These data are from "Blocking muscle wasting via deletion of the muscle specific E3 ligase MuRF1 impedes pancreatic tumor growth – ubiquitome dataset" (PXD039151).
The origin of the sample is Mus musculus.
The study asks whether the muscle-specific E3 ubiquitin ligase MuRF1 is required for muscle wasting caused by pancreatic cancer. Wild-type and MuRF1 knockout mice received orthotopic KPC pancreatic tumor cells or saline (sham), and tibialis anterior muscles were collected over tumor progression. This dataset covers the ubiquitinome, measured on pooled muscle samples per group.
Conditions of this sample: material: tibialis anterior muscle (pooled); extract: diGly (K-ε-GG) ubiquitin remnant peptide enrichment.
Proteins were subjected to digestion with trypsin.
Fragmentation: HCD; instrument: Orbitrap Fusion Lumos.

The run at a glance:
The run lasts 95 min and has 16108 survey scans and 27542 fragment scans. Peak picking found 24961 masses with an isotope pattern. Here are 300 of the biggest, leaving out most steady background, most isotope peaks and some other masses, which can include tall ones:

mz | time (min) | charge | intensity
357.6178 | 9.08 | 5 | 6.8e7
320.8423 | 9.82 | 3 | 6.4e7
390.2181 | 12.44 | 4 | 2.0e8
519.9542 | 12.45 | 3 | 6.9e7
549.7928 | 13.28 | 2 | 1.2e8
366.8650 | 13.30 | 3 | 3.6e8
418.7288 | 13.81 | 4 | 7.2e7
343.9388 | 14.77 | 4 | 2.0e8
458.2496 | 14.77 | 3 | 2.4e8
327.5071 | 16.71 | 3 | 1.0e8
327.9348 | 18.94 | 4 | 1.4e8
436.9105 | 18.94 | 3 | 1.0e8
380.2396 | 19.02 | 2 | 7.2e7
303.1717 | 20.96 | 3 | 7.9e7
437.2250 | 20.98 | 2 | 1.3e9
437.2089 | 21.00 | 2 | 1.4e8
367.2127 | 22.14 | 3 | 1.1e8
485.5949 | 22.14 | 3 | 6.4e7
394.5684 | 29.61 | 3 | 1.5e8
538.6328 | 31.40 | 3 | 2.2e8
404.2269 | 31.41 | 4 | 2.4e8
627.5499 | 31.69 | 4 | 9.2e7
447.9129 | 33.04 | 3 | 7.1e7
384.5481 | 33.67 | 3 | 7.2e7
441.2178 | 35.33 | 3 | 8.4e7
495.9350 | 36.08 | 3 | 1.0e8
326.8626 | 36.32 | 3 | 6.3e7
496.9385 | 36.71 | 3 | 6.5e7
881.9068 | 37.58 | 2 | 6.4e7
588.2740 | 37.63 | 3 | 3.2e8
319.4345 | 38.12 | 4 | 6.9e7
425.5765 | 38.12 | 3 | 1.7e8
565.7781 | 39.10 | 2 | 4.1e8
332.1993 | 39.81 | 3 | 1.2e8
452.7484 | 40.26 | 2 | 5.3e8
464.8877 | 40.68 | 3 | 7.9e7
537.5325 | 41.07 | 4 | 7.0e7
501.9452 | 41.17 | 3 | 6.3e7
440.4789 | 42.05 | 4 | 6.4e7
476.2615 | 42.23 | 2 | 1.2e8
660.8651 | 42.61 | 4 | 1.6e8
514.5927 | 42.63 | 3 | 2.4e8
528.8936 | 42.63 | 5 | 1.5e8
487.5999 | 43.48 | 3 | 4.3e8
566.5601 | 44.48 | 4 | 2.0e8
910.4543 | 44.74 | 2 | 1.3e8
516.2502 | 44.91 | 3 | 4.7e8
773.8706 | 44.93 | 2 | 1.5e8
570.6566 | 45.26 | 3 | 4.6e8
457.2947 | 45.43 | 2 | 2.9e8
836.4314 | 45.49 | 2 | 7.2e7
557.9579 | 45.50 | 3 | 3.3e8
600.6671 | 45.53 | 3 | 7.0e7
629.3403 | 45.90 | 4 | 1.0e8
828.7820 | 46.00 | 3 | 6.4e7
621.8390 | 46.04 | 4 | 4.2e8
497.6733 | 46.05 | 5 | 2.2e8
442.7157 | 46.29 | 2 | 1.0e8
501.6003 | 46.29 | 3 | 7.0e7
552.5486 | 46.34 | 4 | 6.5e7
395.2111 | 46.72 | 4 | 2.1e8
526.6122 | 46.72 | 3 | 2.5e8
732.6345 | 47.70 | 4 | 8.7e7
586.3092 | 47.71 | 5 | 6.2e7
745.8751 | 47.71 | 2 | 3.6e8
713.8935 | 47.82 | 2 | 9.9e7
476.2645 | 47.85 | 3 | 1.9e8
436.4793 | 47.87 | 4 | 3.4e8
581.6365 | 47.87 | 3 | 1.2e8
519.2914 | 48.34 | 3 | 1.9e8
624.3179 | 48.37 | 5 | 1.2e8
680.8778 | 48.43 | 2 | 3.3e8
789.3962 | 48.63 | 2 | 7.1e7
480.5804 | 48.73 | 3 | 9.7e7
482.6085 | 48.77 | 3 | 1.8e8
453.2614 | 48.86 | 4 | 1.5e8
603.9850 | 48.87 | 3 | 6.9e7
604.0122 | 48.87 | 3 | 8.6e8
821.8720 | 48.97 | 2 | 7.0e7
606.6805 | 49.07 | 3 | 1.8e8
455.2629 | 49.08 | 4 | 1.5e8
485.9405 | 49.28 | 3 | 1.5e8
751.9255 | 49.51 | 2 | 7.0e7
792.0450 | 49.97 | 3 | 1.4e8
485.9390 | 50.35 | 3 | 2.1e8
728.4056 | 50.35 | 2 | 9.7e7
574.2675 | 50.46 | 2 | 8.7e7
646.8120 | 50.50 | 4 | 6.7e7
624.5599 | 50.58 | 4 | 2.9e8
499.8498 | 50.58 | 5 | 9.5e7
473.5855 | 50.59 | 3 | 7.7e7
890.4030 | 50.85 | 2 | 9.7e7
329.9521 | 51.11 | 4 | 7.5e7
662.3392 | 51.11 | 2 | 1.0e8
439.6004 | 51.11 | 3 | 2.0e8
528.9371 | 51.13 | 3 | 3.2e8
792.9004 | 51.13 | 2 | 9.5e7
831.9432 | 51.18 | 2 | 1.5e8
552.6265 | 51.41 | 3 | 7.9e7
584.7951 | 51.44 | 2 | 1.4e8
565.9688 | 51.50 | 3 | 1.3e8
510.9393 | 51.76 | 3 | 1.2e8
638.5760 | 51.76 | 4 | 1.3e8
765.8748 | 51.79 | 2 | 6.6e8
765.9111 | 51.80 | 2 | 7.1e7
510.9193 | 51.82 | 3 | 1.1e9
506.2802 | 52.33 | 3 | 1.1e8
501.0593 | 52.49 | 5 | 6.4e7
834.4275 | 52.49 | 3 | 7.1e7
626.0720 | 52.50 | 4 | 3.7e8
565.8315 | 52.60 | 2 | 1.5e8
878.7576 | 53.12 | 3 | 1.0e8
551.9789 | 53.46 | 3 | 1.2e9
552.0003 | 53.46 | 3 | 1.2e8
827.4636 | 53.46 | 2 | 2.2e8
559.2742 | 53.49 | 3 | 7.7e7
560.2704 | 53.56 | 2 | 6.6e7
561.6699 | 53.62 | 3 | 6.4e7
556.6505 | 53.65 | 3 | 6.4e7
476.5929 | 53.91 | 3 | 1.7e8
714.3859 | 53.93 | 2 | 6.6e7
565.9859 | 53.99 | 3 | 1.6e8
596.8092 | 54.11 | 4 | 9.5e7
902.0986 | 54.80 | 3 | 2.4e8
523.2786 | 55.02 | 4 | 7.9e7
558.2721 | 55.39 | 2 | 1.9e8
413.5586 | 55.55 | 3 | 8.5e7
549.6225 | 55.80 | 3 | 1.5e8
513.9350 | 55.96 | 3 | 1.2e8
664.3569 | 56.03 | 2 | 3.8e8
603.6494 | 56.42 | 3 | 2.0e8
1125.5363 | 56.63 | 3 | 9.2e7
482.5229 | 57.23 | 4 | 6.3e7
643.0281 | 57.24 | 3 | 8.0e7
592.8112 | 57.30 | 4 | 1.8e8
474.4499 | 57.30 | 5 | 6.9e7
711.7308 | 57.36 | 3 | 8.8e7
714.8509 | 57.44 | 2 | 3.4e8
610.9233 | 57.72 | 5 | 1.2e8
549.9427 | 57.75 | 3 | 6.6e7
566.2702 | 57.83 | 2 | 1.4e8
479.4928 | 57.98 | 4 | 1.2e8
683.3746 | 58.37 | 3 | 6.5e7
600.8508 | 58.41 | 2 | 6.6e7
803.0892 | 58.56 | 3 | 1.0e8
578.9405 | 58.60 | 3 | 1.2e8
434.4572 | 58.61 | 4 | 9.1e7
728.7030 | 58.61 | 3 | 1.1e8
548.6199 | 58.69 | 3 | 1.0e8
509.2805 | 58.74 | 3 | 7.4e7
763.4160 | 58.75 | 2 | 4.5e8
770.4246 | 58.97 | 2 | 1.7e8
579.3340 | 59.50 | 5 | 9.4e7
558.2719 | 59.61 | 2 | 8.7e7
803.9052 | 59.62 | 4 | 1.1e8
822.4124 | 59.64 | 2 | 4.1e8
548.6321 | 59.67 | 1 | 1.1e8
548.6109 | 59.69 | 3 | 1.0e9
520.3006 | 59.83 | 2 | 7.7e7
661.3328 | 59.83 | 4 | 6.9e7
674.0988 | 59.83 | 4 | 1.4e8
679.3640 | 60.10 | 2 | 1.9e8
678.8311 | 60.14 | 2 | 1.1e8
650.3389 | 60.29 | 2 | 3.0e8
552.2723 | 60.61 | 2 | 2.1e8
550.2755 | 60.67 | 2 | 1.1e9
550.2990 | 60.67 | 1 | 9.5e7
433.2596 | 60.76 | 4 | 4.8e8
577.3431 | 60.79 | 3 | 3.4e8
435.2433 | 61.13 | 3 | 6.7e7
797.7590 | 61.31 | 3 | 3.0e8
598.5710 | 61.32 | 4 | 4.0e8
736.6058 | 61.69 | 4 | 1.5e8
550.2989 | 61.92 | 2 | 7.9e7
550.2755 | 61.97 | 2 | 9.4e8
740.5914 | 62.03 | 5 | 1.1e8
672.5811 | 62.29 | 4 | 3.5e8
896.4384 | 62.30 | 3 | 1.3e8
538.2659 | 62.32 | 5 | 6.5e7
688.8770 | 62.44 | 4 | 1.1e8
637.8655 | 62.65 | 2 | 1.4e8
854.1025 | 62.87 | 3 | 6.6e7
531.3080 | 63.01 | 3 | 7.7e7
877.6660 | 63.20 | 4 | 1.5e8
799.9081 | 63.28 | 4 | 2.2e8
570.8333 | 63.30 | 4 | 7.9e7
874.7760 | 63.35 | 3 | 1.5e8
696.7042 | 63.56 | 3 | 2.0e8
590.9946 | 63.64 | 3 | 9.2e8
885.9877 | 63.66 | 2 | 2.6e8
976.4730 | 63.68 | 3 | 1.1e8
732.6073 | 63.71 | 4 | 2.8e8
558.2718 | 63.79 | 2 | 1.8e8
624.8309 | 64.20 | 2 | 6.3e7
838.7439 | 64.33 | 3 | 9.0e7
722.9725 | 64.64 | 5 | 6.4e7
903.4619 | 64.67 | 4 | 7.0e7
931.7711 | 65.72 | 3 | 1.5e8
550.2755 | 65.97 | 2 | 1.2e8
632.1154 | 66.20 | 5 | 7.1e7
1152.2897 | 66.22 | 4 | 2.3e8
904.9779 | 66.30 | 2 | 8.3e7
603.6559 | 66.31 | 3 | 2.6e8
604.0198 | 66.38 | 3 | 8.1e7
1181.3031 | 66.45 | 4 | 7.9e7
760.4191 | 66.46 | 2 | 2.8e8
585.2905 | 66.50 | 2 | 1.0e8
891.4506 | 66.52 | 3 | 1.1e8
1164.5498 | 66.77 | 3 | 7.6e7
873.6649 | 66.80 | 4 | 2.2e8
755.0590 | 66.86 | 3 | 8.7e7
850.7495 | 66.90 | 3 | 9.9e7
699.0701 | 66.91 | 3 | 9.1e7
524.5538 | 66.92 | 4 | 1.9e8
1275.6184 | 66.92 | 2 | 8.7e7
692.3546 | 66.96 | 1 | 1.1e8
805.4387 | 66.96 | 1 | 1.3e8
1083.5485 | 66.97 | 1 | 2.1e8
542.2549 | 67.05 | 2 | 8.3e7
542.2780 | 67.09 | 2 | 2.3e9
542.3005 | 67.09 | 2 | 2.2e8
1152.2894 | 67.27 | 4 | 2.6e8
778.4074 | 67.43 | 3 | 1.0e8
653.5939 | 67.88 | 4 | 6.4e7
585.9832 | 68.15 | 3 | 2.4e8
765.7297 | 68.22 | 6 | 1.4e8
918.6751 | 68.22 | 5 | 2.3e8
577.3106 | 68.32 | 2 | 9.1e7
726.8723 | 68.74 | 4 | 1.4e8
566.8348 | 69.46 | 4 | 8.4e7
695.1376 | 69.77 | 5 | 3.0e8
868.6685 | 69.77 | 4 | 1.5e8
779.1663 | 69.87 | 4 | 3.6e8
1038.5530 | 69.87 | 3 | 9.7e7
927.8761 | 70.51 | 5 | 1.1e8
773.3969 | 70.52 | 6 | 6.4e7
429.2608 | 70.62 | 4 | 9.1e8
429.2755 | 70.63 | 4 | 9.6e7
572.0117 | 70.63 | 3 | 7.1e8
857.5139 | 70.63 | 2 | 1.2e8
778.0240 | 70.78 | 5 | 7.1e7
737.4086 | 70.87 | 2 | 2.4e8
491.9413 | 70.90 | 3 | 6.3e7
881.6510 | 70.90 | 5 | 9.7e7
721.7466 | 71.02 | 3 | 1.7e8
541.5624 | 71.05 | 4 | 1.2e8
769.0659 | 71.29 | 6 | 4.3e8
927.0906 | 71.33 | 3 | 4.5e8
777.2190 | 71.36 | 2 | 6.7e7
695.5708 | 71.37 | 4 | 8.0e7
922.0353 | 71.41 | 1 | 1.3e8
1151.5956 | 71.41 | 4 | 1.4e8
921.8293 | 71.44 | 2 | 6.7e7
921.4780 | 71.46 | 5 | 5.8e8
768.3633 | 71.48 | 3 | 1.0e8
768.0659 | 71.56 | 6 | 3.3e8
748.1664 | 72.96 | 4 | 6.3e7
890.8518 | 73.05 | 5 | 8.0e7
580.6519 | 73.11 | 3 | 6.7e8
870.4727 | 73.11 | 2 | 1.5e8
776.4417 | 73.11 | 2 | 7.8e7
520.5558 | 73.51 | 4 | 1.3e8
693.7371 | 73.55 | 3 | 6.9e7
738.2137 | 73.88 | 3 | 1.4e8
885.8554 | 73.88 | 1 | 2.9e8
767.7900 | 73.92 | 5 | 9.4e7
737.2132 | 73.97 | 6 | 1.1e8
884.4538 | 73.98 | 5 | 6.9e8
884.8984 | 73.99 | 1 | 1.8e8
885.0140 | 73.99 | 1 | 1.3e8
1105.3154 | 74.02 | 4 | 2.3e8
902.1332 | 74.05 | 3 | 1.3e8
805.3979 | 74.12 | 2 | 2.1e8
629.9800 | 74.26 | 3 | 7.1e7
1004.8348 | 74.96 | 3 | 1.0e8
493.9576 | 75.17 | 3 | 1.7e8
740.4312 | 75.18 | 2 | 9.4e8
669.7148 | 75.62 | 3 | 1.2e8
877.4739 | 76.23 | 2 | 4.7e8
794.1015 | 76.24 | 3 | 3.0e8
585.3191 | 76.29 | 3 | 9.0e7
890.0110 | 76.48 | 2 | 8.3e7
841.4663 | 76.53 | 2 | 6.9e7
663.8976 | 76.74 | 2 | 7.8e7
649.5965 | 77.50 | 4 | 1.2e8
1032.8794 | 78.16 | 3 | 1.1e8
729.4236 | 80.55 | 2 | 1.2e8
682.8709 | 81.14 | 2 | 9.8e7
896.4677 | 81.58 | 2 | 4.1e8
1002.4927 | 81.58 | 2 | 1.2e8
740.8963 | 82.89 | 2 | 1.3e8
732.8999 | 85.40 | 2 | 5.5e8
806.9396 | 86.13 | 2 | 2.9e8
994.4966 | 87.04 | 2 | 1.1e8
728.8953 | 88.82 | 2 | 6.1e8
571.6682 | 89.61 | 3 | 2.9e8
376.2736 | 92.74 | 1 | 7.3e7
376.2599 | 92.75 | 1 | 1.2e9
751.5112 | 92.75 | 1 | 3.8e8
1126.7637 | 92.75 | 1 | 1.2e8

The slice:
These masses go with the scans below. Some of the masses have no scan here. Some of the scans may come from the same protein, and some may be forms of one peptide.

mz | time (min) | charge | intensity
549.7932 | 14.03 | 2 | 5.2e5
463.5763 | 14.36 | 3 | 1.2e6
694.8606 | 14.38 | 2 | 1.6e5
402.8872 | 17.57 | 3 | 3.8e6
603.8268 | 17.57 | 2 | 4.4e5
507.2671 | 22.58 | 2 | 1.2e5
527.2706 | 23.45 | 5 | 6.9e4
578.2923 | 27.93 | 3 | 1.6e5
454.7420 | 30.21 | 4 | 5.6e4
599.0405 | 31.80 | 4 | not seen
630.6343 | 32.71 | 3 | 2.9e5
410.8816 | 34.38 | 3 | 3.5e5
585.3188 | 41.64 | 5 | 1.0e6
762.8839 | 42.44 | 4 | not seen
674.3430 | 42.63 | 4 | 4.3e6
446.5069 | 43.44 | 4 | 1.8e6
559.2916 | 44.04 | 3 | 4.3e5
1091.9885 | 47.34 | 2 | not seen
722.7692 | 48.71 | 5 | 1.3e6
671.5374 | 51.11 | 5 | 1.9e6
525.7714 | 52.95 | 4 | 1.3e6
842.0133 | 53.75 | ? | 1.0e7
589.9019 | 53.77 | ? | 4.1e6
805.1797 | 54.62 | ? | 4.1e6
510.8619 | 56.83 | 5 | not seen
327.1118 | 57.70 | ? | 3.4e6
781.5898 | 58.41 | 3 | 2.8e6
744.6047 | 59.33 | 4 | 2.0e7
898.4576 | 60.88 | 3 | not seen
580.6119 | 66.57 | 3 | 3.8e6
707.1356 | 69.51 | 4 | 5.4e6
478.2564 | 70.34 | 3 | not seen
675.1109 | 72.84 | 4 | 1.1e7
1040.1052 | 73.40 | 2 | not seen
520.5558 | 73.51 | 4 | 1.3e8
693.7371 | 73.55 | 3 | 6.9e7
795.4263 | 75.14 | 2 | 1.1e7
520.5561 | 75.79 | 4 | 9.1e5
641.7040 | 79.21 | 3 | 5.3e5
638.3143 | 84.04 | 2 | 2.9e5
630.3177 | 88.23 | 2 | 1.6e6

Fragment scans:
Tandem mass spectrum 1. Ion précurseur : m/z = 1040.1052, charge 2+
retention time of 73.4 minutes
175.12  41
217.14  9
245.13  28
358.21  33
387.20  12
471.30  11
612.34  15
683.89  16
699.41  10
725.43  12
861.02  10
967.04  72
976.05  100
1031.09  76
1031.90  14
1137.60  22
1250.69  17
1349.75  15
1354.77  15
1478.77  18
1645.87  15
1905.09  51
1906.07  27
Putative IDs:
* LMLLLEVISGERLPKPDR	highly likely
Peak labels: y1 at 175.12, a2 at 217.14, b2 at 245.13, b3 at 358.21, y3 at 387.20, b4 at 471.30, y5 at 612.34, y12^2 at 683.89, y6 at 725.43, p-H2O^2 at 1031.09, y10-NH3 at 1137.60, y11-NH3 at 1250.69, y12-NH3 at 1349.75, b12 at 1354.77, y13-NH3 at 1478.77, b17 at 1905.09

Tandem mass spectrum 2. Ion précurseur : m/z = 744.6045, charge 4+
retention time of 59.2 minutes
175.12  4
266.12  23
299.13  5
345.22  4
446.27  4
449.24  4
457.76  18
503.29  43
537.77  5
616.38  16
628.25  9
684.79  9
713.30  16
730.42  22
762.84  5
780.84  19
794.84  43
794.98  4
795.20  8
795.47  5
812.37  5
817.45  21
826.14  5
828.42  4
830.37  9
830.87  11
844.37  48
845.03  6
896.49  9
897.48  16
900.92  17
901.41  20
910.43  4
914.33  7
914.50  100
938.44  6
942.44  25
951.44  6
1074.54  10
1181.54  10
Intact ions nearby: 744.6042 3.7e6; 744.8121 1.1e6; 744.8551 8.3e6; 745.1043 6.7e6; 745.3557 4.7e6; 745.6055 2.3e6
Putative IDs:
* NYEFMWNPHLGYILTC[Carbamidomethyl]PSNLGTGLR with a sodium ion in place of a proton (+21.982 Da); the site is not settled	about even
Peak labels: y1 at 175.12, internal PSN at 299.13, y3 at 345.22, y4 at 446.27, y9-NH3^2 at 449.24, y9^2 at 457.76, y5 at 503.29, y10^2 at 537.77, y6 at 616.38, y7 at 730.42, y8 at 817.45, b13^2 at 844.37, y9-H2O at 896.49, y9-NH3 at 897.48, b14^2 at 900.92, y9 at 914.50, b15-H2O^2 at 942.44, b15^2 at 951.44, y10 at 1074.54

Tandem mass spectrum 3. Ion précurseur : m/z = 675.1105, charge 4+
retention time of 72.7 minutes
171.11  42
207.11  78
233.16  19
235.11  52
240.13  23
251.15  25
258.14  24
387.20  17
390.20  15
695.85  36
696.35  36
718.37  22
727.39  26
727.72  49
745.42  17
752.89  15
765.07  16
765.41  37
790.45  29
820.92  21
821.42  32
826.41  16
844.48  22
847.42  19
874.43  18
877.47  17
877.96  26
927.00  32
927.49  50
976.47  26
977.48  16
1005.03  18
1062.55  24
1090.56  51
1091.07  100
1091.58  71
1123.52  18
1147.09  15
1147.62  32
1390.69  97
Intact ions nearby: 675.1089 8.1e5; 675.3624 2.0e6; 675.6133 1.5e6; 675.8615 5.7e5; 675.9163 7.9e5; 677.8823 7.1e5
Putative IDs:
* AVSFIGNGVVIHLPGLFEEAEKNEK	almost certain
Peak labels: b2 at 171.11, internal SF-CO at 207.11, internal SF at 235.11, y6^3 at 240.13, internal IH at 251.15, b3 at 258.14, b4-H2O at 387.20, y3 at 390.20, y12^2 at 695.85, y12^2 M+1 at 696.35, y6 at 718.37, y20^3 at 727.39, y20^3 M+1 at 727.72, y21^3 at 765.07, y21^3 M+1 at 765.41, y14^2 at 820.92, y14^2 M+1 at 821.42, y7 at 847.42, y15^2 at 877.47, y15^2 M+1 at 877.96, y16^2 at 927.00, b10-NH3 at 927.49, y8 at 976.47, y18^2 at 1005.03, b21^2 at 1090.56, b21^2 M+1 at 1091.07, y9 at 1123.52, y12 at 1390.69

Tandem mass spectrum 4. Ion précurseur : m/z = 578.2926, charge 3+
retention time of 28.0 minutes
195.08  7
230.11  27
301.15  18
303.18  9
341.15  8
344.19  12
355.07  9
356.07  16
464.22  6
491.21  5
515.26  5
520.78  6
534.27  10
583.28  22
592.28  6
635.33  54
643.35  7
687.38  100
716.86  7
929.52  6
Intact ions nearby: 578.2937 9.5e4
Putative IDs:
* TQAYPDQK[GG]PGTSGLR	highly likely
Peak labels: b2 at 230.11, b3 at 301.15, internal PDQ at 341.15, y7^2 at 344.19, b4 at 464.22, y9-NH3^2 at 520.78, internal PDQK[GG] at 583.28, b10-NH3^2 at 592.28, y11^2 at 635.33, y7 at 687.38, y12^2 at 716.86, y8 at 929.52

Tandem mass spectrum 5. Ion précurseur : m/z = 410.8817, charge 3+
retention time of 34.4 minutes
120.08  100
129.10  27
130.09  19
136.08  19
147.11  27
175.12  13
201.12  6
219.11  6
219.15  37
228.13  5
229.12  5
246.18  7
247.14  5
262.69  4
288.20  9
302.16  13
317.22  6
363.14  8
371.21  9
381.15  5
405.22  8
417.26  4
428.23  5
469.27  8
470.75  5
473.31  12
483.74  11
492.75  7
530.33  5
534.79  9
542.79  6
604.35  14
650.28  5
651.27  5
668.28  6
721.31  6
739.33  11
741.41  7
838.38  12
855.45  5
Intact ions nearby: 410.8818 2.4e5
Putative IDs:
* FVENHMGVAVK	almost certain
Peak labels: immonium F at 120.08, y1-H2O at 129.10, y1-NH3 at 130.09, y1 at 147.11, internal VE-CO at 201.12, a2 at 219.15, internal GVA at 228.13, internal VE at 229.12, y2 at 246.18, b2 at 247.14, y3 at 317.22, internal ENH-H2O at 363.14, y7^2 at 371.21, internal ENH at 381.15, y8^2 at 428.23, y5 at 473.31, y9-H2O^2 at 483.74, y9^2 at 492.75, y6 at 604.35, y7 at 741.41, y8 at 855.45

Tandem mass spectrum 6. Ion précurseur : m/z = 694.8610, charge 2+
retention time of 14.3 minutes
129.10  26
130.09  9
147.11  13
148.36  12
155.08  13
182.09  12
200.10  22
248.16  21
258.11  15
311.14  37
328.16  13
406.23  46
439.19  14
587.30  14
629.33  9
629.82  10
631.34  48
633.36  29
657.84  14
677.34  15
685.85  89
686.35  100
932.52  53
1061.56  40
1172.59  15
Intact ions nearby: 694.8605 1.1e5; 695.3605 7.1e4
Putative IDs:
* QAQEGK[GG]NIGTTK	almost certain
Peak labels: y1-H2O at 129.10, y1-NH3 at 130.09, y1 at 147.11, b2-H2O at 182.09, b2 at 200.10, y2 at 248.16, internal QE at 258.11, b3-NH3 at 311.14, b3 at 328.16, y4 at 406.23, b4-H2O at 439.19, y6 at 633.36, p-H2O^2 at 685.85, p-NH3^2 at 686.35, y8 at 932.52, y9 at 1061.56, y10-NH3 at 1172.59

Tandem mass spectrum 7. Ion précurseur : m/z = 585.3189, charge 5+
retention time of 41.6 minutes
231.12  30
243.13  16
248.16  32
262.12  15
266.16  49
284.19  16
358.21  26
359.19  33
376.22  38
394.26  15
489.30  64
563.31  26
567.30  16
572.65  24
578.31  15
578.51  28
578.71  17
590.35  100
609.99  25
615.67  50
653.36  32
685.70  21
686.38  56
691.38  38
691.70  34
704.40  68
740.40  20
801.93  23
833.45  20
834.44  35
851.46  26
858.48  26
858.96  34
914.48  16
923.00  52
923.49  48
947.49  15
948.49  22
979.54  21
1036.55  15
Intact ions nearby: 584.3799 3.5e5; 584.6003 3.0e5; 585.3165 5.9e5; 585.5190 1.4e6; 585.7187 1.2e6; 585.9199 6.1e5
Putative IDs:
* KHKPPKVQEK[GG]C[Carbamidomethyl]QLEINFNTLQTK	about even
* KHKPPK[GG]VQEKC[Carbamidomethyl]QLEINFNTLQTK	less likely
Peak labels (first sequence): internal LE at 243.13, y2 at 248.16, internal NF at 262.12, b2 at 266.16, b9^3 at 358.21, y3-NH3 at 359.19, y3 at 376.22, b3 at 394.26, y4 at 489.30, b13^3 at 572.65, y5 at 590.35, b14^3 at 615.67, b15^3 at 653.36, y6-H2O at 686.38, b16^3 at 691.38, y6 at 704.40, b17^3 at 740.40, b12^2 at 801.93, y7-H2O at 833.45, y7-NH3 at 834.44, y7 at 851.46, b13^2 at 858.48, b14-NH3^2 at 914.48, b14^2 at 923.00, y8-H2O at 947.49, y8-NH3 at 948.49, b15^2 at 979.54, b16^2 at 1036.55

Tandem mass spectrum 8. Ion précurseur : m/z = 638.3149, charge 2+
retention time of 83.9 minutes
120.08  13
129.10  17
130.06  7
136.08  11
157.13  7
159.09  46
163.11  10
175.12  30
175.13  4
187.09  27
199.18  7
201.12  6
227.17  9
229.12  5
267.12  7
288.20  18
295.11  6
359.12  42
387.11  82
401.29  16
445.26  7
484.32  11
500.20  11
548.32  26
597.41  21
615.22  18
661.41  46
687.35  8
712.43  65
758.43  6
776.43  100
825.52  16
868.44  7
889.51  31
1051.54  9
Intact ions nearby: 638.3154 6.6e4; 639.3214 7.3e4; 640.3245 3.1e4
Putative IDs:
* C[Pyro-carbamidomethyl]GWLDLM[Oxidation]ILR	more likely than not
Peak labels: immonium W at 159.09, y1 at 175.12, internal IL-CO at 199.18, internal LD-CO at 201.12, internal IL at 227.17, internal LD at 229.12, y2 at 288.20, a3 at 359.12, b3 at 387.11, y3 at 401.29, y7^2 at 445.26, y4-CH4SO at 484.32, b4 at 500.20, y4 at 548.32, y5-CH4SO at 597.41, b5 at 615.22, y5 at 661.41, y6-CH4SO at 712.43, y6-H2O at 758.43, y6 at 776.43, y7-CH4SO at 825.52, y7 at 889.51

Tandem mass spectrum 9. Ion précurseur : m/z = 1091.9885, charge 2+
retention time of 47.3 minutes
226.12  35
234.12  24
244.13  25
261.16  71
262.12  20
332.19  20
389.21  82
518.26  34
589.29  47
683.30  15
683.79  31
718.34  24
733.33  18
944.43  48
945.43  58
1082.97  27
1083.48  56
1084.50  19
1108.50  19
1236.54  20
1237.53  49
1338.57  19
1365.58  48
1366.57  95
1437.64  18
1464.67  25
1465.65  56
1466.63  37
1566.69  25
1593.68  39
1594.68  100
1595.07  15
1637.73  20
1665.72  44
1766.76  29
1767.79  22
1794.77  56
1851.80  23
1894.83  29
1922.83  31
Putative IDs:
* N[Deamidated]FFTRYDYEEVEAEGANK	more likely than not
Peak labels: y2-NH3 at 244.13, y2 at 261.16, y3 at 332.19, y4 at 389.21, y5 at 518.26, y6 at 589.29, b10^2 at 683.79, y7 at 718.34, b11^2 at 733.33, b7 at 945.43, p-H2O^2 at 1082.97, p-NH3^2 at 1083.48, b8 at 1108.50, b9 at 1237.53, a10 at 1338.57, b10 at 1366.57, a11 at 1437.64, b11 at 1465.65, a12 at 1566.69, b12 at 1594.68, a13 at 1637.73, b13 at 1665.72, a14 at 1766.76, b14 at 1794.77, b15 at 1851.80, a16 at 1894.83, b16 at 1922.83

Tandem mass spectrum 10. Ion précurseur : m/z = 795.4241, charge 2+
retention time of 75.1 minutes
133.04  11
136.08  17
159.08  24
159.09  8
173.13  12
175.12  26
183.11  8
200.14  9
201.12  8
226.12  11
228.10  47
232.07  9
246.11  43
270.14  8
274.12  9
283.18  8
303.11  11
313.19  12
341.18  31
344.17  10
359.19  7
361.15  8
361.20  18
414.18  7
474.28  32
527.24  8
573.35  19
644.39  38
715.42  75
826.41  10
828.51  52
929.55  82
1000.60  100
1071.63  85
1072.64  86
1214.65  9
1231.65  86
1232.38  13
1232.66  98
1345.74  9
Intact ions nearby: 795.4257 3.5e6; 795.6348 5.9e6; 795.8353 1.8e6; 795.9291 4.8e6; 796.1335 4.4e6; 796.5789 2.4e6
Putative IDs:
* SASLC[Carbamidomethyl]AATLAAVLWR	almost certain
Peak labels: immonium C(cam) at 133.04, b2 at 159.08, immonium W at 159.09, internal SL-CO at 173.13, y1 at 175.12, internal SL-H2O at 183.11, internal SL at 201.12, b3-H2O at 228.10, internal C[Carbamidomethyl]A at 232.07, b3 at 246.11, internal LC[Carbamidomethyl] at 274.12, internal C[Carbamidomethyl]AA at 303.11, b4-H2O at 341.18, y2-NH3 at 344.17, b4 at 359.19, y2 at 361.20, y3 at 474.28, y4 at 573.35, y5 at 644.39, y6 at 715.42, y7 at 828.51, y8 at 929.55, y9 at 1000.60, y10 at 1071.63, y10 M+1 at 1072.64, y11-NH3 at 1214.65, y11 at 1231.65, y11 M+1 at 1232.66

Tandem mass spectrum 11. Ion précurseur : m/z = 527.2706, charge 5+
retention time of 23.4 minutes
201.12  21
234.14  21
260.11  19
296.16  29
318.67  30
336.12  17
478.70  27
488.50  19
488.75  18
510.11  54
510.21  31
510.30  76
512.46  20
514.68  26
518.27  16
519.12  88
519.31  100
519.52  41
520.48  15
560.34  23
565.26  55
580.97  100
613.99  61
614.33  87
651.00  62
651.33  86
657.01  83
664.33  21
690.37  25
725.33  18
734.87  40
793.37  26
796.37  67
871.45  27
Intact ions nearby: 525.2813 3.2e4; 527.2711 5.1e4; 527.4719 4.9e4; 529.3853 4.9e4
Putative IDs:
* TKDGYVEVSGKHEEKQQEGGIVSK	highly likely
Peak labels: y2 at 234.14, internal DGY at 336.12, y6 at 560.34, b5 at 565.26, y16^3 at 580.97, y17^3 at 613.99, y17^3 M+1 at 614.33, b12^2 at 651.33, y18^3 at 657.01, b6 at 664.33, y13^2 at 734.87, b7 at 793.37

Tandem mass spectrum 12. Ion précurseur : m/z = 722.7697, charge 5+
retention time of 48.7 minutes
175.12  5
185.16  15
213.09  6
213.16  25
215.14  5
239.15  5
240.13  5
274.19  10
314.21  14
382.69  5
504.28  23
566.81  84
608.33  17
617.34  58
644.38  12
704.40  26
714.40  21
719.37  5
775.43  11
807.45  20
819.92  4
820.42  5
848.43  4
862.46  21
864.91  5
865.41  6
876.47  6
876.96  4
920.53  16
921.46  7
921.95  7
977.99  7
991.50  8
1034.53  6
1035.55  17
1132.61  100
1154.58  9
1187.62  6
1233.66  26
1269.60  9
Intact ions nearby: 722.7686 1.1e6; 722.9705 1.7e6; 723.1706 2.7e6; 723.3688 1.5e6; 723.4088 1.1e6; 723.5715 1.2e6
Putative IDs:
* QKASTHETWAYGKEQILLQKDYESASLTEVR	highly likely
Peak labels: y1 at 175.12, b2-H2O at 239.15, b2-NH3 at 240.13, y2 at 274.19, b7-H2O^2 at 382.69, y4 at 504.28, y6 at 704.40, p-NH3^5 at 719.37, y7 at 775.43, y14^2 at 819.92, y14^2 M+1 at 820.42, y8 at 862.46, b15-NH3^2 at 864.91, b8-H2O at 865.41, y15^2 at 876.47, b17-NH3^2 at 977.99, y9 at 991.50, b18-NH3^2 at 1034.53, y10 at 1154.58, y11 at 1269.60

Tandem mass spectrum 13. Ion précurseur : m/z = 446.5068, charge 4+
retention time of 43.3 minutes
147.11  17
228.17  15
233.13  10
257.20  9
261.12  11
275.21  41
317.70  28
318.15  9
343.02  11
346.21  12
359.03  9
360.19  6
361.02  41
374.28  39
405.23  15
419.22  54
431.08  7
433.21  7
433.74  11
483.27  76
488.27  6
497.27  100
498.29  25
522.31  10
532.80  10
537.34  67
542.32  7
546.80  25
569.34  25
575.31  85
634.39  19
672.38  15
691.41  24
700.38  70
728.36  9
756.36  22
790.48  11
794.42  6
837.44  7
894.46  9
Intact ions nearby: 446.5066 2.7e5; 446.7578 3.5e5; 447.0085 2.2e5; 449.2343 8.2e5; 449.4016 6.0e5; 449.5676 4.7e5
Putative IDs:
* IRIDAMHGVVGPYVKK	almost certain
Peak labels: y1 at 147.11, internal VK at 228.17, internal PY-CO at 233.13, y2-H2O at 257.20, internal PY at 261.12, y2 at 275.21, y5^2 at 317.70, internal GPY at 318.15, y6^2 at 346.21, internal PYV at 360.19, y3 at 374.28, b7^2 at 419.22, b9^2 at 497.27, y4 at 537.34, y10^2 at 542.32, b10^2 at 546.80, b5 at 569.34, b11^2 at 575.31, y5 at 634.39, a6 at 672.38, y6 at 691.41, b6 at 700.38, y7 at 790.48, b7 at 837.44, b8 at 894.46

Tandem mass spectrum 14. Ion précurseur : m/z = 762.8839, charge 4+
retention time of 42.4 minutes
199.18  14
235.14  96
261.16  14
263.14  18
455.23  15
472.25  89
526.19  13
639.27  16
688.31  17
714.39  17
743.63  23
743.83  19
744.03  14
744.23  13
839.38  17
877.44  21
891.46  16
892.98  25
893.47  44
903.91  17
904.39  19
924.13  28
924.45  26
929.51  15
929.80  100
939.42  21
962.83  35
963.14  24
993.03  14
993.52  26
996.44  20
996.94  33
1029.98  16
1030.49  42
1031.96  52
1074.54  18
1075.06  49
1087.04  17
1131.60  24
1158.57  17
Putative IDs:
* YVDSEGHLYTVPIREQGNIYK[GG]PNNK	highly likely
Peak labels: a2 at 235.14, y2 at 261.16, b2 at 263.14, y4-NH3 at 455.23, y4 at 472.25, y5 at 714.39, y6 at 877.44, y14^2 at 892.98, y16^2 at 993.03, y16^2 M+1 at 993.52, b18^2 at 1029.98

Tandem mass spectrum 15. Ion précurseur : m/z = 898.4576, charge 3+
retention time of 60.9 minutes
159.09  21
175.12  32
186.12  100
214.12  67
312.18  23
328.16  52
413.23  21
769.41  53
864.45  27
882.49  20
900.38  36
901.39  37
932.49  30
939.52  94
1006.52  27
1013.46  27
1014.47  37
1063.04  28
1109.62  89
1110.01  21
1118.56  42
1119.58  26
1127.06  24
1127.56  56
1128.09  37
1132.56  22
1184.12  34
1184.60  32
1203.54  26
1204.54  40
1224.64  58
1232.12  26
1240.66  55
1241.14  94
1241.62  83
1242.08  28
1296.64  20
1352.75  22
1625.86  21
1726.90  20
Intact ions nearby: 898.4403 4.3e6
Putative IDs:
* NVNIQNFHTSWKDGLGLC[Carbamidomethyl]ALIHR	highly likely
Peak labels: immonium W at 159.09, y1 at 175.12, a2 at 186.12, b2 at 214.12, y2 at 312.18, b3 at 328.16, y6 at 769.41, y7 at 882.49, y16^2 at 932.49, y8 at 939.52, y18^2 at 1063.04, y10 at 1109.62, y19-NH3^2 at 1118.56, y19^2 at 1127.06, y19^2 M+1 at 1127.56, y11 at 1224.64, y21-NH3^2 at 1232.12, y12 at 1352.75, y14 at 1625.86, y15 at 1726.90

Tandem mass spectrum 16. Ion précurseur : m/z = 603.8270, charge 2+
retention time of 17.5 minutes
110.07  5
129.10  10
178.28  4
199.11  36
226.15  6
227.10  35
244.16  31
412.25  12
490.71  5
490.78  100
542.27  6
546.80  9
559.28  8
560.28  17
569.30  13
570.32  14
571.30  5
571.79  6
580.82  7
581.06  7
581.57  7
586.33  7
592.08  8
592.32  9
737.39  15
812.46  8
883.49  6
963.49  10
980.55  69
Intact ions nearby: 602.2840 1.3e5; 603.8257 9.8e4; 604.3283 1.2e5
Putative IDs:
* PEPAK[GG]SAPAPK	almost certain
Peak labels: y1-H2O at 129.10, a2 at 199.11, y2-H2O at 226.15, b2 at 227.10, y2 at 244.16, y4 at 412.25, y9^2 at 490.78, internal PAK[GG]SA at 569.30, y6 at 570.32, y7 at 812.46, y8 at 883.49, b9 at 963.49, y9 at 980.55

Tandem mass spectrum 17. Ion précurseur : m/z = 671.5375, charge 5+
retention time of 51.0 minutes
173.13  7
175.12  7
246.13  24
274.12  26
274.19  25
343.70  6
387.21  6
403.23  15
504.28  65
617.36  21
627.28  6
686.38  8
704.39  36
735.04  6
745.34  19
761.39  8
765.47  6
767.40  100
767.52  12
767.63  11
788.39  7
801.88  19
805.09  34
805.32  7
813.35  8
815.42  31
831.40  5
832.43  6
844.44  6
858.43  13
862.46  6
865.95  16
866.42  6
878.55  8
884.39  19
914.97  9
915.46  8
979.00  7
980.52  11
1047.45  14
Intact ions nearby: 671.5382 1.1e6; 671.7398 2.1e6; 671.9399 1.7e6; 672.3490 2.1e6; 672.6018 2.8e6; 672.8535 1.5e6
Compared with scan 12, the neutral mass is about 256.16 Da lighter. The peaks in common include that scan's y1, y2, y4, y6 and y8.
Putative IDs:
* ASTHETWAYGKEQILLQKDYESASLTEVR	almost certain
Peak labels: y1 at 175.12, y2 at 274.19, y6-H2O^2 at 343.70, y3 at 403.23, y4 at 504.28, y5 at 617.36, b6 at 627.28, y6-H2O at 686.38, y6 at 704.39, b13^2 at 745.34, b20^3 at 788.39, b14^2 at 801.88, b7 at 813.35, b21^3 at 831.40, y8-H2O at 844.44, b15^2 at 858.43, y8 at 862.46, b8 at 884.39, b16^2 at 914.97, b17^2 at 979.00, b9 at 1047.45

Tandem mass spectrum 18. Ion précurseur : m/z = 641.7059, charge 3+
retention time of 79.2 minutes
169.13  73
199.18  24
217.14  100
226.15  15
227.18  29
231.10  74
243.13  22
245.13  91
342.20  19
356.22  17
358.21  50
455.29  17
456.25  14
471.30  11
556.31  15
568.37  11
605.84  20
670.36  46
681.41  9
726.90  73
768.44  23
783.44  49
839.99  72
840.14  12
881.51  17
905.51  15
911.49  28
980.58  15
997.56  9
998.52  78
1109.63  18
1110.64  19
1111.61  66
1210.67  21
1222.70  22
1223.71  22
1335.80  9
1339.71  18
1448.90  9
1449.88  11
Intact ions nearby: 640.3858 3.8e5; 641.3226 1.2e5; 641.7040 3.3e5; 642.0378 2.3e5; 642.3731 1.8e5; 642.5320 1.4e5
Against scan 1, the neutral mass is about 156.10 Da lighter. Recurring here: that scan's b2, b3 and b4. Moved by the same mass, divided by the ion's charge: scan 1's y3 to 231.10 (y2 here), y5 to 456.25 (y4 here), y12^2 to 605.84 (y11^2 here).
Putative IDs:
* LMLLLEVISGERLPKPD	almost certain
Peak labels: internal LL-CO at 199.18, a2 at 217.14, internal PK at 226.15, internal LL at 227.18, y2 at 231.10, internal LE at 243.13, b2 at 245.13, internal LEV at 342.20, internal LLE at 356.22, b3 at 358.21, internal LLEV at 455.29, y4 at 456.25, b4 at 471.30, y10^2 at 556.31, y11^2 at 605.84, y12^2 at 670.36, y13^2 at 726.90, y14^2 at 783.44, y15^2 at 839.99, y16^2 at 905.51, y8 at 911.49, y9 at 998.52, y10 at 1111.61, y11 at 1210.67, y12 at 1339.71

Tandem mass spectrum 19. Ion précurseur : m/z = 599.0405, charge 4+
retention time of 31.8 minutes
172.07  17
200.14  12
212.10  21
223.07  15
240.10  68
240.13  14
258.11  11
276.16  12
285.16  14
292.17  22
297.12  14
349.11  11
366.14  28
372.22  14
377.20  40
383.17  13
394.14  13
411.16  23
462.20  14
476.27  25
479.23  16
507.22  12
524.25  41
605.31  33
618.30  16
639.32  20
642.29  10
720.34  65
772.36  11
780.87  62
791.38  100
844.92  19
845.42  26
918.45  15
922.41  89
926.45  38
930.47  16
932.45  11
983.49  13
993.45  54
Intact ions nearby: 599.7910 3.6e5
Putative IDs:
* EQGNIYKPNNK[GG]AMADEVTEK	more likely than not
* EQGNIYK[GG]PNNKAMADEVTEK	less likely
Peak labels (first sequence): internal GN at 172.07, internal PN at 212.10, b2-H2O at 240.10, b2 at 258.11, y2 at 276.16, internal GNI at 285.16, internal YK at 292.17, b3-H2O at 297.12, y3 at 377.20, b4-H2O at 411.16, y4 at 476.27, b5-H2O at 524.25, y5 at 605.31, y10^2 at 618.30, internal PNNK[GG]A at 639.32, y6 at 720.34, y13-NH3^2 at 772.36, y13^2 at 780.87, y7 at 791.38, y14^2 at 844.92, y14^2 M+1 at 845.42, y8 at 922.41, y15^2 at 926.45, b8 at 930.47, y9 at 993.45

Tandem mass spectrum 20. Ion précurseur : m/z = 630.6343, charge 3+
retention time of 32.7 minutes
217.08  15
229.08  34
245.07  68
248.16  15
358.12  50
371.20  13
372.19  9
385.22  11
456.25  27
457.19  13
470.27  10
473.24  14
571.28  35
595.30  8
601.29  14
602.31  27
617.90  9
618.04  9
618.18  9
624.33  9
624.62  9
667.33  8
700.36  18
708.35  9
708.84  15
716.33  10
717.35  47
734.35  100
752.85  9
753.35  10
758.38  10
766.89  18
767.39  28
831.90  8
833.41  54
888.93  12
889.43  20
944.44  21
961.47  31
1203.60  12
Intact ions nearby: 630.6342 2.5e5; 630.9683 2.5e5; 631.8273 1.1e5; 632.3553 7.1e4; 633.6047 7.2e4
Putative IDs:
* [Acetyl]-ADEVTEK[GG]QVYDAHTK	almost certain
Peak labels: internal DE-CO at 217.08, b2 at 229.08, internal DE at 245.07, y2 at 248.16, b3 at 358.12, internal K[GG]Q at 371.20, internal EK[GG] at 372.19, y3 at 385.22, y4 at 456.25, b4 at 457.19, internal K[GG]QV at 470.27, internal TEK[GG] at 473.24, y5 at 571.28, internal TEK[GG]Q at 601.29, y9^2 at 602.31, p-H2O^3 at 624.62, y11-H2O^2 at 708.35, y11-NH3^2 at 708.84, y6-H2O at 716.33, y11^2 at 717.35, y6 at 734.35, y12-NH3^2 at 758.38, y12^2 at 766.89, y12^2 M+1 at 767.39, y7 at 833.41, y14^2 at 888.93, y14^2 M+1 at 889.43, y8-NH3 at 944.44, y8 at 961.47, y9 at 1203.60

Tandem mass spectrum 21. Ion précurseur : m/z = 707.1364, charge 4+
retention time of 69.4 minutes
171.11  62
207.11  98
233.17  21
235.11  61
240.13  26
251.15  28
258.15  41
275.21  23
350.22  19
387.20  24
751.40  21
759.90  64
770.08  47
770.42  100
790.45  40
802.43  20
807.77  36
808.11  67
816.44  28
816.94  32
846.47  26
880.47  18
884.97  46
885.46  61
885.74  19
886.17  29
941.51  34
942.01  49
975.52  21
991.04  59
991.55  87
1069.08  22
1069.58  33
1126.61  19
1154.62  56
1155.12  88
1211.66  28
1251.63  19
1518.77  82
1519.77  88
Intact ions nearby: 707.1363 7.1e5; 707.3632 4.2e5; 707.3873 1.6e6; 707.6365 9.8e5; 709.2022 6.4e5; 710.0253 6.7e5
Against scan 3, the neutral mass is about 128.10 Da heavier. The peaks in common include scan 3's b2 and b3. Moved by the same mass, divided by the ion's charge: scan 3's b21^2 to 1154.62 (b22^2 here), y6 to 846.47 (y7 here), y7 to 975.52 (y8 here), y9 to 1251.63 (y10 here), y12 to 1518.77 (y13 here).
Putative IDs:
* AVSFIGNGVVIHLPGLFEEAEKNEKK	almost certain
Peak labels: b2 at 171.11, internal SF-CO at 207.11, internal SF at 235.11, b3-H2O at 240.13, internal IH at 251.15, b3 at 258.15, y2 at 275.21, internal VIH at 350.22, b4-H2O at 387.20, y13^2 at 759.90, b22^3 at 770.08, b22^3 M+1 at 770.42, y22^3 at 807.77, b23^3 at 808.11, y14^2 at 816.44, y14^2 M+1 at 816.94, y7 at 846.47, y15^2 at 884.97, y15^2 M+1 at 885.46, y16^2 at 941.51, y16^2 M+1 at 942.01, y8 at 975.52, y17^2 at 991.04, y17^2 M+1 at 991.55, y19^2 at 1069.08, y19^2 M+1 at 1069.58, b22^2 at 1154.62, b22^2 M+1 at 1155.12, b23^2 at 1211.66, y10 at 1251.63, y13 at 1518.77, y13 M+1 at 1519.77

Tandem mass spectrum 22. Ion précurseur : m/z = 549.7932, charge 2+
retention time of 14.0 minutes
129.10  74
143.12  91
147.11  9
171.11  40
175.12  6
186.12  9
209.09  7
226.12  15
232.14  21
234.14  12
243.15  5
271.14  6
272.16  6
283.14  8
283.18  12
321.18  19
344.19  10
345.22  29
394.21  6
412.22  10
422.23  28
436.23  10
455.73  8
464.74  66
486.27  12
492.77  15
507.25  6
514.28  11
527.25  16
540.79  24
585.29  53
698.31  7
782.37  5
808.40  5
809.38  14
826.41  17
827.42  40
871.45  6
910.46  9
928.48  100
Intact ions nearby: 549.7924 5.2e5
Putative IDs:
* AVTK[GG]YTSSK	almost certain
Peak labels: y1-H2O at 129.10, a2 at 143.12, y1 at 147.11, b2 at 171.11, y2 at 234.14, b3 at 272.16, y3 at 321.18, internal TK[GG] at 344.19, y4 at 422.23, y7-H2O^2 at 455.73, y7^2 at 464.74, internal TK[GG]Y at 507.25, y8^2 at 514.28, p-H2O^2 at 540.79, y5 at 585.29, y6 at 827.42, y7-H2O at 910.46, y7 at 928.48

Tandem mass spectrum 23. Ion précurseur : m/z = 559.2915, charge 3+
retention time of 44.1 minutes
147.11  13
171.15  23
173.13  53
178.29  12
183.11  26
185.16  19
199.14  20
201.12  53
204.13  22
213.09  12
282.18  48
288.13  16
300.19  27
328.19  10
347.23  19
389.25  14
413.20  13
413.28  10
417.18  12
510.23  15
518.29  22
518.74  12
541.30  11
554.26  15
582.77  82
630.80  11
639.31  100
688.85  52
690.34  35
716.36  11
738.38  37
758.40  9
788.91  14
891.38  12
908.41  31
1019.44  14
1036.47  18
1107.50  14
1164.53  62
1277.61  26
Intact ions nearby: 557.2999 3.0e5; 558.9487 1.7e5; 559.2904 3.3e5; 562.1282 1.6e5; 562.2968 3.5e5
Putative IDs:
* VTVVLGAQW[Dioxidation]GDEGKGK	highly likely
Peak labels: y1 at 147.11, internal VV-CO at 171.15, a2 at 173.13, b2-H2O at 183.11, internal VV at 199.14, b2 at 201.12, y2 at 204.13, b3-H2O at 282.18, b3 at 300.19, y4 at 389.25, internal TVVL at 413.28, y9-NH3^2 at 510.23, y5 at 518.29, y9^2 at 518.74, y10^2 at 554.26, y11^2 at 582.77, y12-NH3^2 at 630.80, y12^2 at 639.31, y13^2 at 688.85, y7 at 690.34, y14^2 at 738.38, y15^2 at 788.91, y8-NH3 at 891.38, y8 at 908.41, y9-NH3 at 1019.44, y9 at 1036.47, y10 at 1107.50, y11 at 1164.53, y12 at 1277.61

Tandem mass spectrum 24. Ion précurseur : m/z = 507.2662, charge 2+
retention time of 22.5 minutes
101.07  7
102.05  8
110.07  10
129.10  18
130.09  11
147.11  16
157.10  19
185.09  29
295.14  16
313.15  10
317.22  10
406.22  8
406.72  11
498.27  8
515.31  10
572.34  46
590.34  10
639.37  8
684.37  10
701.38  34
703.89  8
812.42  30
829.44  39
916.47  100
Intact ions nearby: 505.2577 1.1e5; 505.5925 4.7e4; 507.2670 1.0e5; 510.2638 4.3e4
Putative IDs:
* PSQEGPTGLK	almost certain
Peak labels: immonium Q at 101.07, immonium E at 102.05, y1-H2O at 129.10, y1-NH3 at 130.09, y1 at 147.11, a2 at 157.10, b2 at 185.09, b3-H2O at 295.14, b3 at 313.15, y3 at 317.22, y8-H2O^2 at 406.22, y5 at 515.31, y6 at 572.34, y7 at 701.38, y8-NH3 at 812.42, y8 at 829.44, y9 at 916.47

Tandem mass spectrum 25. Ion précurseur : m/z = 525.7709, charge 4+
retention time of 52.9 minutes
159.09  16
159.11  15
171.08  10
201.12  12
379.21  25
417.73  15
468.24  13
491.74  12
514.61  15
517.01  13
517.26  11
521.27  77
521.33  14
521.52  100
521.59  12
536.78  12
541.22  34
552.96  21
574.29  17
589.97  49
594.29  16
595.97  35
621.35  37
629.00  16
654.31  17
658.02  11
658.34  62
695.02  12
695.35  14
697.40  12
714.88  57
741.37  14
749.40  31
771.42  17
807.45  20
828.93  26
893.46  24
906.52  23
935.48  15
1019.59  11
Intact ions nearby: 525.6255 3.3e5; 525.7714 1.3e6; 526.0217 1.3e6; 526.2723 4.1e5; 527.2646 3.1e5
Putative IDs:
* QSVEDILKDHWQK[GG]FGR	almost certain
Peak labels: immonium W at 159.09, y3 at 379.21, y6^2 at 468.24, y11^3 at 514.61, p-H2O^4 at 521.27, p-NH3^4 at 521.52, y7^2 at 536.78, b5-H2O at 541.22, y12^3 at 552.96, b10-H2O^2 at 574.29, y8^2 at 594.29, y13^3 at 595.97, y4 at 621.35, y14^3 at 629.00, b6-H2O at 654.31, y9^2 at 658.34, y10^2 at 714.88, y5 at 749.40, y11^2 at 771.42, y12^2 at 828.93, y13^2 at 893.46, y6 at 935.48

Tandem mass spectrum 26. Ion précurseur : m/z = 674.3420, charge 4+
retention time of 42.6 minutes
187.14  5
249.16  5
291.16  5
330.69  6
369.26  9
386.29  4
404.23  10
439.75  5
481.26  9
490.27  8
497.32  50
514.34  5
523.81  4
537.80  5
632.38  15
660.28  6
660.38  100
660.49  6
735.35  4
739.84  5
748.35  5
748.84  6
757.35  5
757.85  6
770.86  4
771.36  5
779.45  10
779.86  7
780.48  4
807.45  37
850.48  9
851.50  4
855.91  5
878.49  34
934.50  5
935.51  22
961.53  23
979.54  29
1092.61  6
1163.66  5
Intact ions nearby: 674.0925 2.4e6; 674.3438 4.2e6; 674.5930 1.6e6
Putative IDs:
* GGNM[Oxidation]KEVFTRFC[Carbamidomethyl]TGLTQIETLFK via the M+1 peak	about even
Peak labels: y7^2 at 439.75, y8-H2O^2 at 481.26, y8^2 at 490.27, y9-H2O^2 at 537.80, y7 at 878.49, y8-H2O at 961.53, y8 at 979.54, y9 at 1092.61

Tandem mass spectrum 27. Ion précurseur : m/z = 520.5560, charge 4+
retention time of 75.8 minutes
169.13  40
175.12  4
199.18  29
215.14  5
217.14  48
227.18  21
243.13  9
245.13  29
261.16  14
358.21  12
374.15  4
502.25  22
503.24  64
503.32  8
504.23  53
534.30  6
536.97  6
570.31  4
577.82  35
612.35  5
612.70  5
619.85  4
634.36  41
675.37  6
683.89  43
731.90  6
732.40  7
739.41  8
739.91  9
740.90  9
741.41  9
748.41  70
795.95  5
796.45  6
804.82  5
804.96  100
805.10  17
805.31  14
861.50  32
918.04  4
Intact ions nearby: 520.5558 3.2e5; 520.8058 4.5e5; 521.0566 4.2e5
Putative IDs:
* LMLLLEVISGERLPRPDK	more likely than not
* LMLLLEVISGERLPKPDR	less likely
Peak labels (first sequence): internal LL-CO at 199.18, internal LE-CO at 215.14, a2 at 217.14, internal LL at 227.18, internal LE at 243.13, b2 at 245.13, b3 at 358.21, y9^2 at 534.30, y14^3 at 536.97, y10^2 at 577.82, y11^2 at 634.36, y12^2 at 683.89, y13-H2O^2 at 739.41, y13-NH3^2 at 739.91, y13^2 at 748.41, y14-H2O^2 at 795.95, y14-NH3^2 at 796.45, y14^2 at 804.96, y15^2 at 861.50, y16^2 at 918.04

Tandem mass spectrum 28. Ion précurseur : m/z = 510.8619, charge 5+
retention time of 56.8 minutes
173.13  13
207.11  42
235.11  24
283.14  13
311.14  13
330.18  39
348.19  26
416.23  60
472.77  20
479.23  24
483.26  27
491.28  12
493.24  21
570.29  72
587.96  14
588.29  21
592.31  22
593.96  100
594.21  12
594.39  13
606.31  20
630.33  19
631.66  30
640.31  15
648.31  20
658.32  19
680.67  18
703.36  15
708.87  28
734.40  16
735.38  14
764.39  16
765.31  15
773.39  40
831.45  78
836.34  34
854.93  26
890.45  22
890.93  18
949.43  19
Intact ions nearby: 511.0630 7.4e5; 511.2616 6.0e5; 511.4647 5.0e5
Putative IDs:
* FSLYFLAYEDKNDIPKDKSEK	almost certain
Peak labels: a2 at 207.11, b2 at 235.11, internal YF-CO at 283.14, internal YF at 311.14, b3-H2O at 330.18, b3 at 348.19, y7^2 at 416.23, y8^2 at 472.77, y4 at 491.28, b4-H2O at 493.24, y14^3 at 570.29, y5-H2O at 588.29, y15^3 at 593.96, y5 at 606.31, a5 at 630.33, y16^3 at 631.66, b5-H2O at 640.31, b5 at 658.32, y17^3 at 680.67, y12^2 at 708.87, y6 at 734.40, y13-H2O^2 at 764.39, y13^2 at 773.39, y7 at 831.45, y14^2 at 854.93, y15^2 at 890.45

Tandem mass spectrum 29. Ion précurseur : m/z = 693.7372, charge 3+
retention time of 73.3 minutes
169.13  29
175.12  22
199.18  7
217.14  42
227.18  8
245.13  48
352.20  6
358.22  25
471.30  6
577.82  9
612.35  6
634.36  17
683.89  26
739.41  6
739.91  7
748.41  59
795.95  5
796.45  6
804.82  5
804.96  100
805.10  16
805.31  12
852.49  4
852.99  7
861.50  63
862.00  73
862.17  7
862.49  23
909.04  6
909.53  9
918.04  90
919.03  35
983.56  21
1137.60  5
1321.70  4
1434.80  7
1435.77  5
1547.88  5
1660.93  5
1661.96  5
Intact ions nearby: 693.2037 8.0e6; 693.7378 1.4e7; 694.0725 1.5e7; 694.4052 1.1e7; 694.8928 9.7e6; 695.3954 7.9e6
Same neutral mass as scan 1, in a different charge state and at about the same time. The peaks in common include scan 1's b2, b3, b4, y1, y5 and y12^2.
Putative IDs:
* LMLLLEVISGERLPKPDR	almost certain
Peak labels: y1 at 175.12, internal LL-CO at 199.18, a2 at 217.14, internal LL at 227.18, b2 at 245.13, b3 at 358.22, b4 at 471.30, y10^2 at 577.82, y5 at 612.35, y11^2 at 634.36, y12^2 at 683.89, y13-H2O^2 at 739.41, y13-NH3^2 at 739.91, y13^2 at 748.41, y14-H2O^2 at 795.95, y14-NH3^2 at 796.45, y14^2 at 804.96, y15-H2O^2 at 852.49, y15-NH3^2 at 852.99, y15^2 at 861.50, y15^2 M+1 at 862.00, y16-H2O^2 at 909.04, y16-NH3^2 at 909.53, y16^2 at 918.04, y17^2 at 983.56, y10-NH3 at 1137.60, b14-NH3 at 1547.88

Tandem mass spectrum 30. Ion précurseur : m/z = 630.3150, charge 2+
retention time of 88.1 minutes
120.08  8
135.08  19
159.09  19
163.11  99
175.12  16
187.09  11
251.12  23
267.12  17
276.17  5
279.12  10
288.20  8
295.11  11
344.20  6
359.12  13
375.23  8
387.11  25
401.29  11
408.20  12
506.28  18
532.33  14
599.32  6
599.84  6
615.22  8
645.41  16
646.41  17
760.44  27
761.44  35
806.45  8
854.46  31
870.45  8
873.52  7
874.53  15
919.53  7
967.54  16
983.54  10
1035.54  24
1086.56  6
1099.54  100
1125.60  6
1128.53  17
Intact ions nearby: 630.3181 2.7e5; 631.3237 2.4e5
Putative IDs:
* C[Pyro-carbamidomethyl]GWLDLMILR	more likely than not
Peak labels: immonium W at 159.09, y1 at 175.12, y2 at 288.20, a3 at 359.12, b3 at 387.11, y3 at 401.29, y4 at 532.33, b5 at 615.22, y5 at 645.41, y6 at 760.44, y7 at 873.52

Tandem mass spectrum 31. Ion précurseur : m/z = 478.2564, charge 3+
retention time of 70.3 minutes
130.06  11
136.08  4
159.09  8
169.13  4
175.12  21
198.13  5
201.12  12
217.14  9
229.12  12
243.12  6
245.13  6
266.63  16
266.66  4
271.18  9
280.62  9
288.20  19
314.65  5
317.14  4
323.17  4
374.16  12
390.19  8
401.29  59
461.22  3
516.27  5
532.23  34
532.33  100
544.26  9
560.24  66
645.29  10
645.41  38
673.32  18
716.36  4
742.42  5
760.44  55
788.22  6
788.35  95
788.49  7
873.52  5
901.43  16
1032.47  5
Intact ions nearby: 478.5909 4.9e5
Putative IDs:
* RC[Carbamidomethyl]GWLDLMILR	almost certain
Peak labels: immonium W at 159.09, y1 at 175.12, internal LD-CO at 201.12, internal LM-CO at 217.14, internal LD at 229.12, internal LM at 245.13, y2-NH3 at 271.18, b4^2 at 280.62, y2 at 288.20, b2 at 317.14, b3 at 374.16, y3 at 401.29, y4 at 532.33, b4 at 560.24, y5 at 645.41, b5 at 673.32, y6 at 760.44, b6 at 788.35, y7 at 873.52, b7 at 901.43, b8 at 1032.47

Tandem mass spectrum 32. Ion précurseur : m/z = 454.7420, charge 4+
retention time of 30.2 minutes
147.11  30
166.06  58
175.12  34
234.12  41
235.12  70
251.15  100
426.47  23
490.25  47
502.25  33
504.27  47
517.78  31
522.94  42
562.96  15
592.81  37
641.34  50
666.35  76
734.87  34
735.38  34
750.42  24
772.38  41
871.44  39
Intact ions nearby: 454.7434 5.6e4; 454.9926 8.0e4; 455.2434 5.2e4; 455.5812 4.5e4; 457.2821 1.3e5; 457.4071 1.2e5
Putative IDs:
* LHPHFAK[GG]VMHETVR	almost certain
Peak labels: y1 at 175.12, internal HP at 235.12, b2 at 251.15, y13^4 at 426.47, y11^3 at 490.25, y4 at 504.27, y9^2 at 592.81, y5 at 641.34, y10^2 at 666.35, y11^2 at 734.87, y11^2 M+1 at 735.38, y6 at 772.38, y7 at 871.44

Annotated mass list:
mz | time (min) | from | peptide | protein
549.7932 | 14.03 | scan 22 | AVTK[GG]YTSSK | H2bc4 (or a close relative)
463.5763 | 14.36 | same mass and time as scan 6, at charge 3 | QAQEGK[GG]NIGTTK | Adss1
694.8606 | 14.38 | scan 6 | QAQEGK[GG]NIGTTK | Adss1
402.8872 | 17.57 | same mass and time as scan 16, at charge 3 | PEPAK[GG]SAPAPK | H2bc4 (or a close relative)
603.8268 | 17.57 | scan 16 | PEPAK[GG]SAPAPK | H2bc4 (or a close relative)
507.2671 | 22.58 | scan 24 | PSQEGPTGLK | Sqstm1
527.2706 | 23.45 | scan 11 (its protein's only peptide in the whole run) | TKDGYVEVSGKHEEKQQEGGIVSK | Hspb8 (rests on one peptide)
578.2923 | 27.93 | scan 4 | TQAYPDQK[GG]PGTSGLR | Pgm1
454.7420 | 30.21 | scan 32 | LHPHFAK[GG]VMHETVR | Hk2
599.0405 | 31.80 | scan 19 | EQGNIYKPNNK[GG]AMADEVTEK (site uncertain) | Cav1
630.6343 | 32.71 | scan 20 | [Acetyl]-ADEVTEK[GG]QVYDAHTK | Cav1
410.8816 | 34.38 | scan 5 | FVENHMGVAVK | Adss1
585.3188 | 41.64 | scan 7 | KHKPPKVQEK[GG]C[Carbamidomethyl]QLEINFNTLQTK (site uncertain) | Actn2
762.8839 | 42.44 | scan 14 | YVDSEGHLYTVPIREQGNIYK[GG]PNNK | Cav1
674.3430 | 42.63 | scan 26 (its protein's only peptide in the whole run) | GGNM[Oxidation]KEVFTRFC[Carbamidomethyl]TGLTQIETLFK via the M+1 peak (uncertain) | Ckb, if the peptide is right (rests on one peptide)
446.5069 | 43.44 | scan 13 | IRIDAMHGVVGPYVKK | Pgm1
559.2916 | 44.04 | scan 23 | VTVVLGAQW[Dioxidation]GDEGKGK | Adss1 (or a close relative)
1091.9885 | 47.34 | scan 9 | N[Deamidated]FFTRYDYEEVEAEGANK (uncertain) | Pgm1, if the peptide is right
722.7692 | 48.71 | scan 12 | QKASTHETWAYGKEQILLQKDYESASLTEVR | Actn2
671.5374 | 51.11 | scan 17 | ASTHETWAYGKEQILLQKDYESASLTEVR | Actn2
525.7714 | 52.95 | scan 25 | QSVEDILKDHWQK[GG]FGR | Pgm1
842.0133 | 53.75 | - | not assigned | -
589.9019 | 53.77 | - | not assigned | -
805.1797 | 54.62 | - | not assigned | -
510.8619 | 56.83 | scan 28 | FSLYFLAYEDKNDIPKDKSEK | Glo1
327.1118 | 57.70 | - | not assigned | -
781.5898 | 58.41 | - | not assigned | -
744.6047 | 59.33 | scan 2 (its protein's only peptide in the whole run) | NYEFMWNPHLGYILTC[Carbamidomethyl]PSNLGTGLR plus a sodium ion in place of a proton (+21.982 Da), site not determined (only a guess) | Ckb, if the peptide is right (rests on one peptide)
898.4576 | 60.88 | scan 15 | NVNIQNFHTSWKDGLGLC[Carbamidomethyl]ALIHR | Actn2
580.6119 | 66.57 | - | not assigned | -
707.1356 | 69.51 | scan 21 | AVSFIGNGVVIHLPGLFEEAEKNEKK | Adss1
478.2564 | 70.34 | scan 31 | RC[Carbamidomethyl]GWLDLMILR | Adss1
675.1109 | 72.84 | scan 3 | AVSFIGNGVVIHLPGLFEEAEKNEK | Adss1
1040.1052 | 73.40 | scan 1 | LMLLLEVISGERLPKPDR | Actn2
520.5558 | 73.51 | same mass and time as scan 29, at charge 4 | LMLLLEVISGERLPKPDR | Actn2
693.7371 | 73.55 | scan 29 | LMLLLEVISGERLPKPDR | Actn2
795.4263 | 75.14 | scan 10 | SASLC[Carbamidomethyl]AATLAAVLWR | Hk2
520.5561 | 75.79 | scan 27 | LMLLLEVISGERLPRPDK (uncertain) | Actn3, if the peptide is right
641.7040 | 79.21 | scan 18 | LMLLLEVISGERLPKPD | Actn2
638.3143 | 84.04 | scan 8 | C[Pyro-carbamidomethyl]GWLDLM[Oxidation]ILR (uncertain) | Adss1, if the peptide is right
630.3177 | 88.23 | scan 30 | C[Pyro-carbamidomethyl]GWLDLMILR (uncertain) | Adss1, if the peptide is right

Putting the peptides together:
- Scans 1, 7, 12, 15, 17, 18 and 29: 6 peptides of Alpha-actinin-2 (Actn2, Q9JI91). These scans cover residues 72-89, 170-192, 329-351 and 408-438 of its 894 residues.
- Scans 3, 5, 6, 21, 23 and 31: 6 peptides of Adenylosuccinate synthetase isozyme 1 (Adss1, P28650). These scans cover residues 33-48, 94-119, 153-164, 338-348 and 432-442 of its 457 residues. 1 of the peptides could also come from a close relative. Scans 8 and 30 may belong here too.
- Scans 4, 13 and 25: 3 peptides of Phosphoglucomutase-1 (Pgm1, Q9D0F9). These scans cover residues 9-23, 220-235 and 407-422 of its 562 residues. Scan 9 may belong here too.
- Scans 10 and 32: 2 peptides of Hexokinase-2 (Hk2, O08528). These scans cover residues 382-396 and 867-880 of its 917 residues.
- Scans 14, 19 and 20: 3 peptides of Caveolin-1 (Cav1, P49817). These scans cover residues 6-47 of its 178 residues.
- Scans 16 and 22: 2 peptides of Histone H2B type 1-C/E/G (H2bc4, Q6ZWY9). These scans cover residues 2-12 and 118-126 of its 126 residues. Each could also come from a close relative.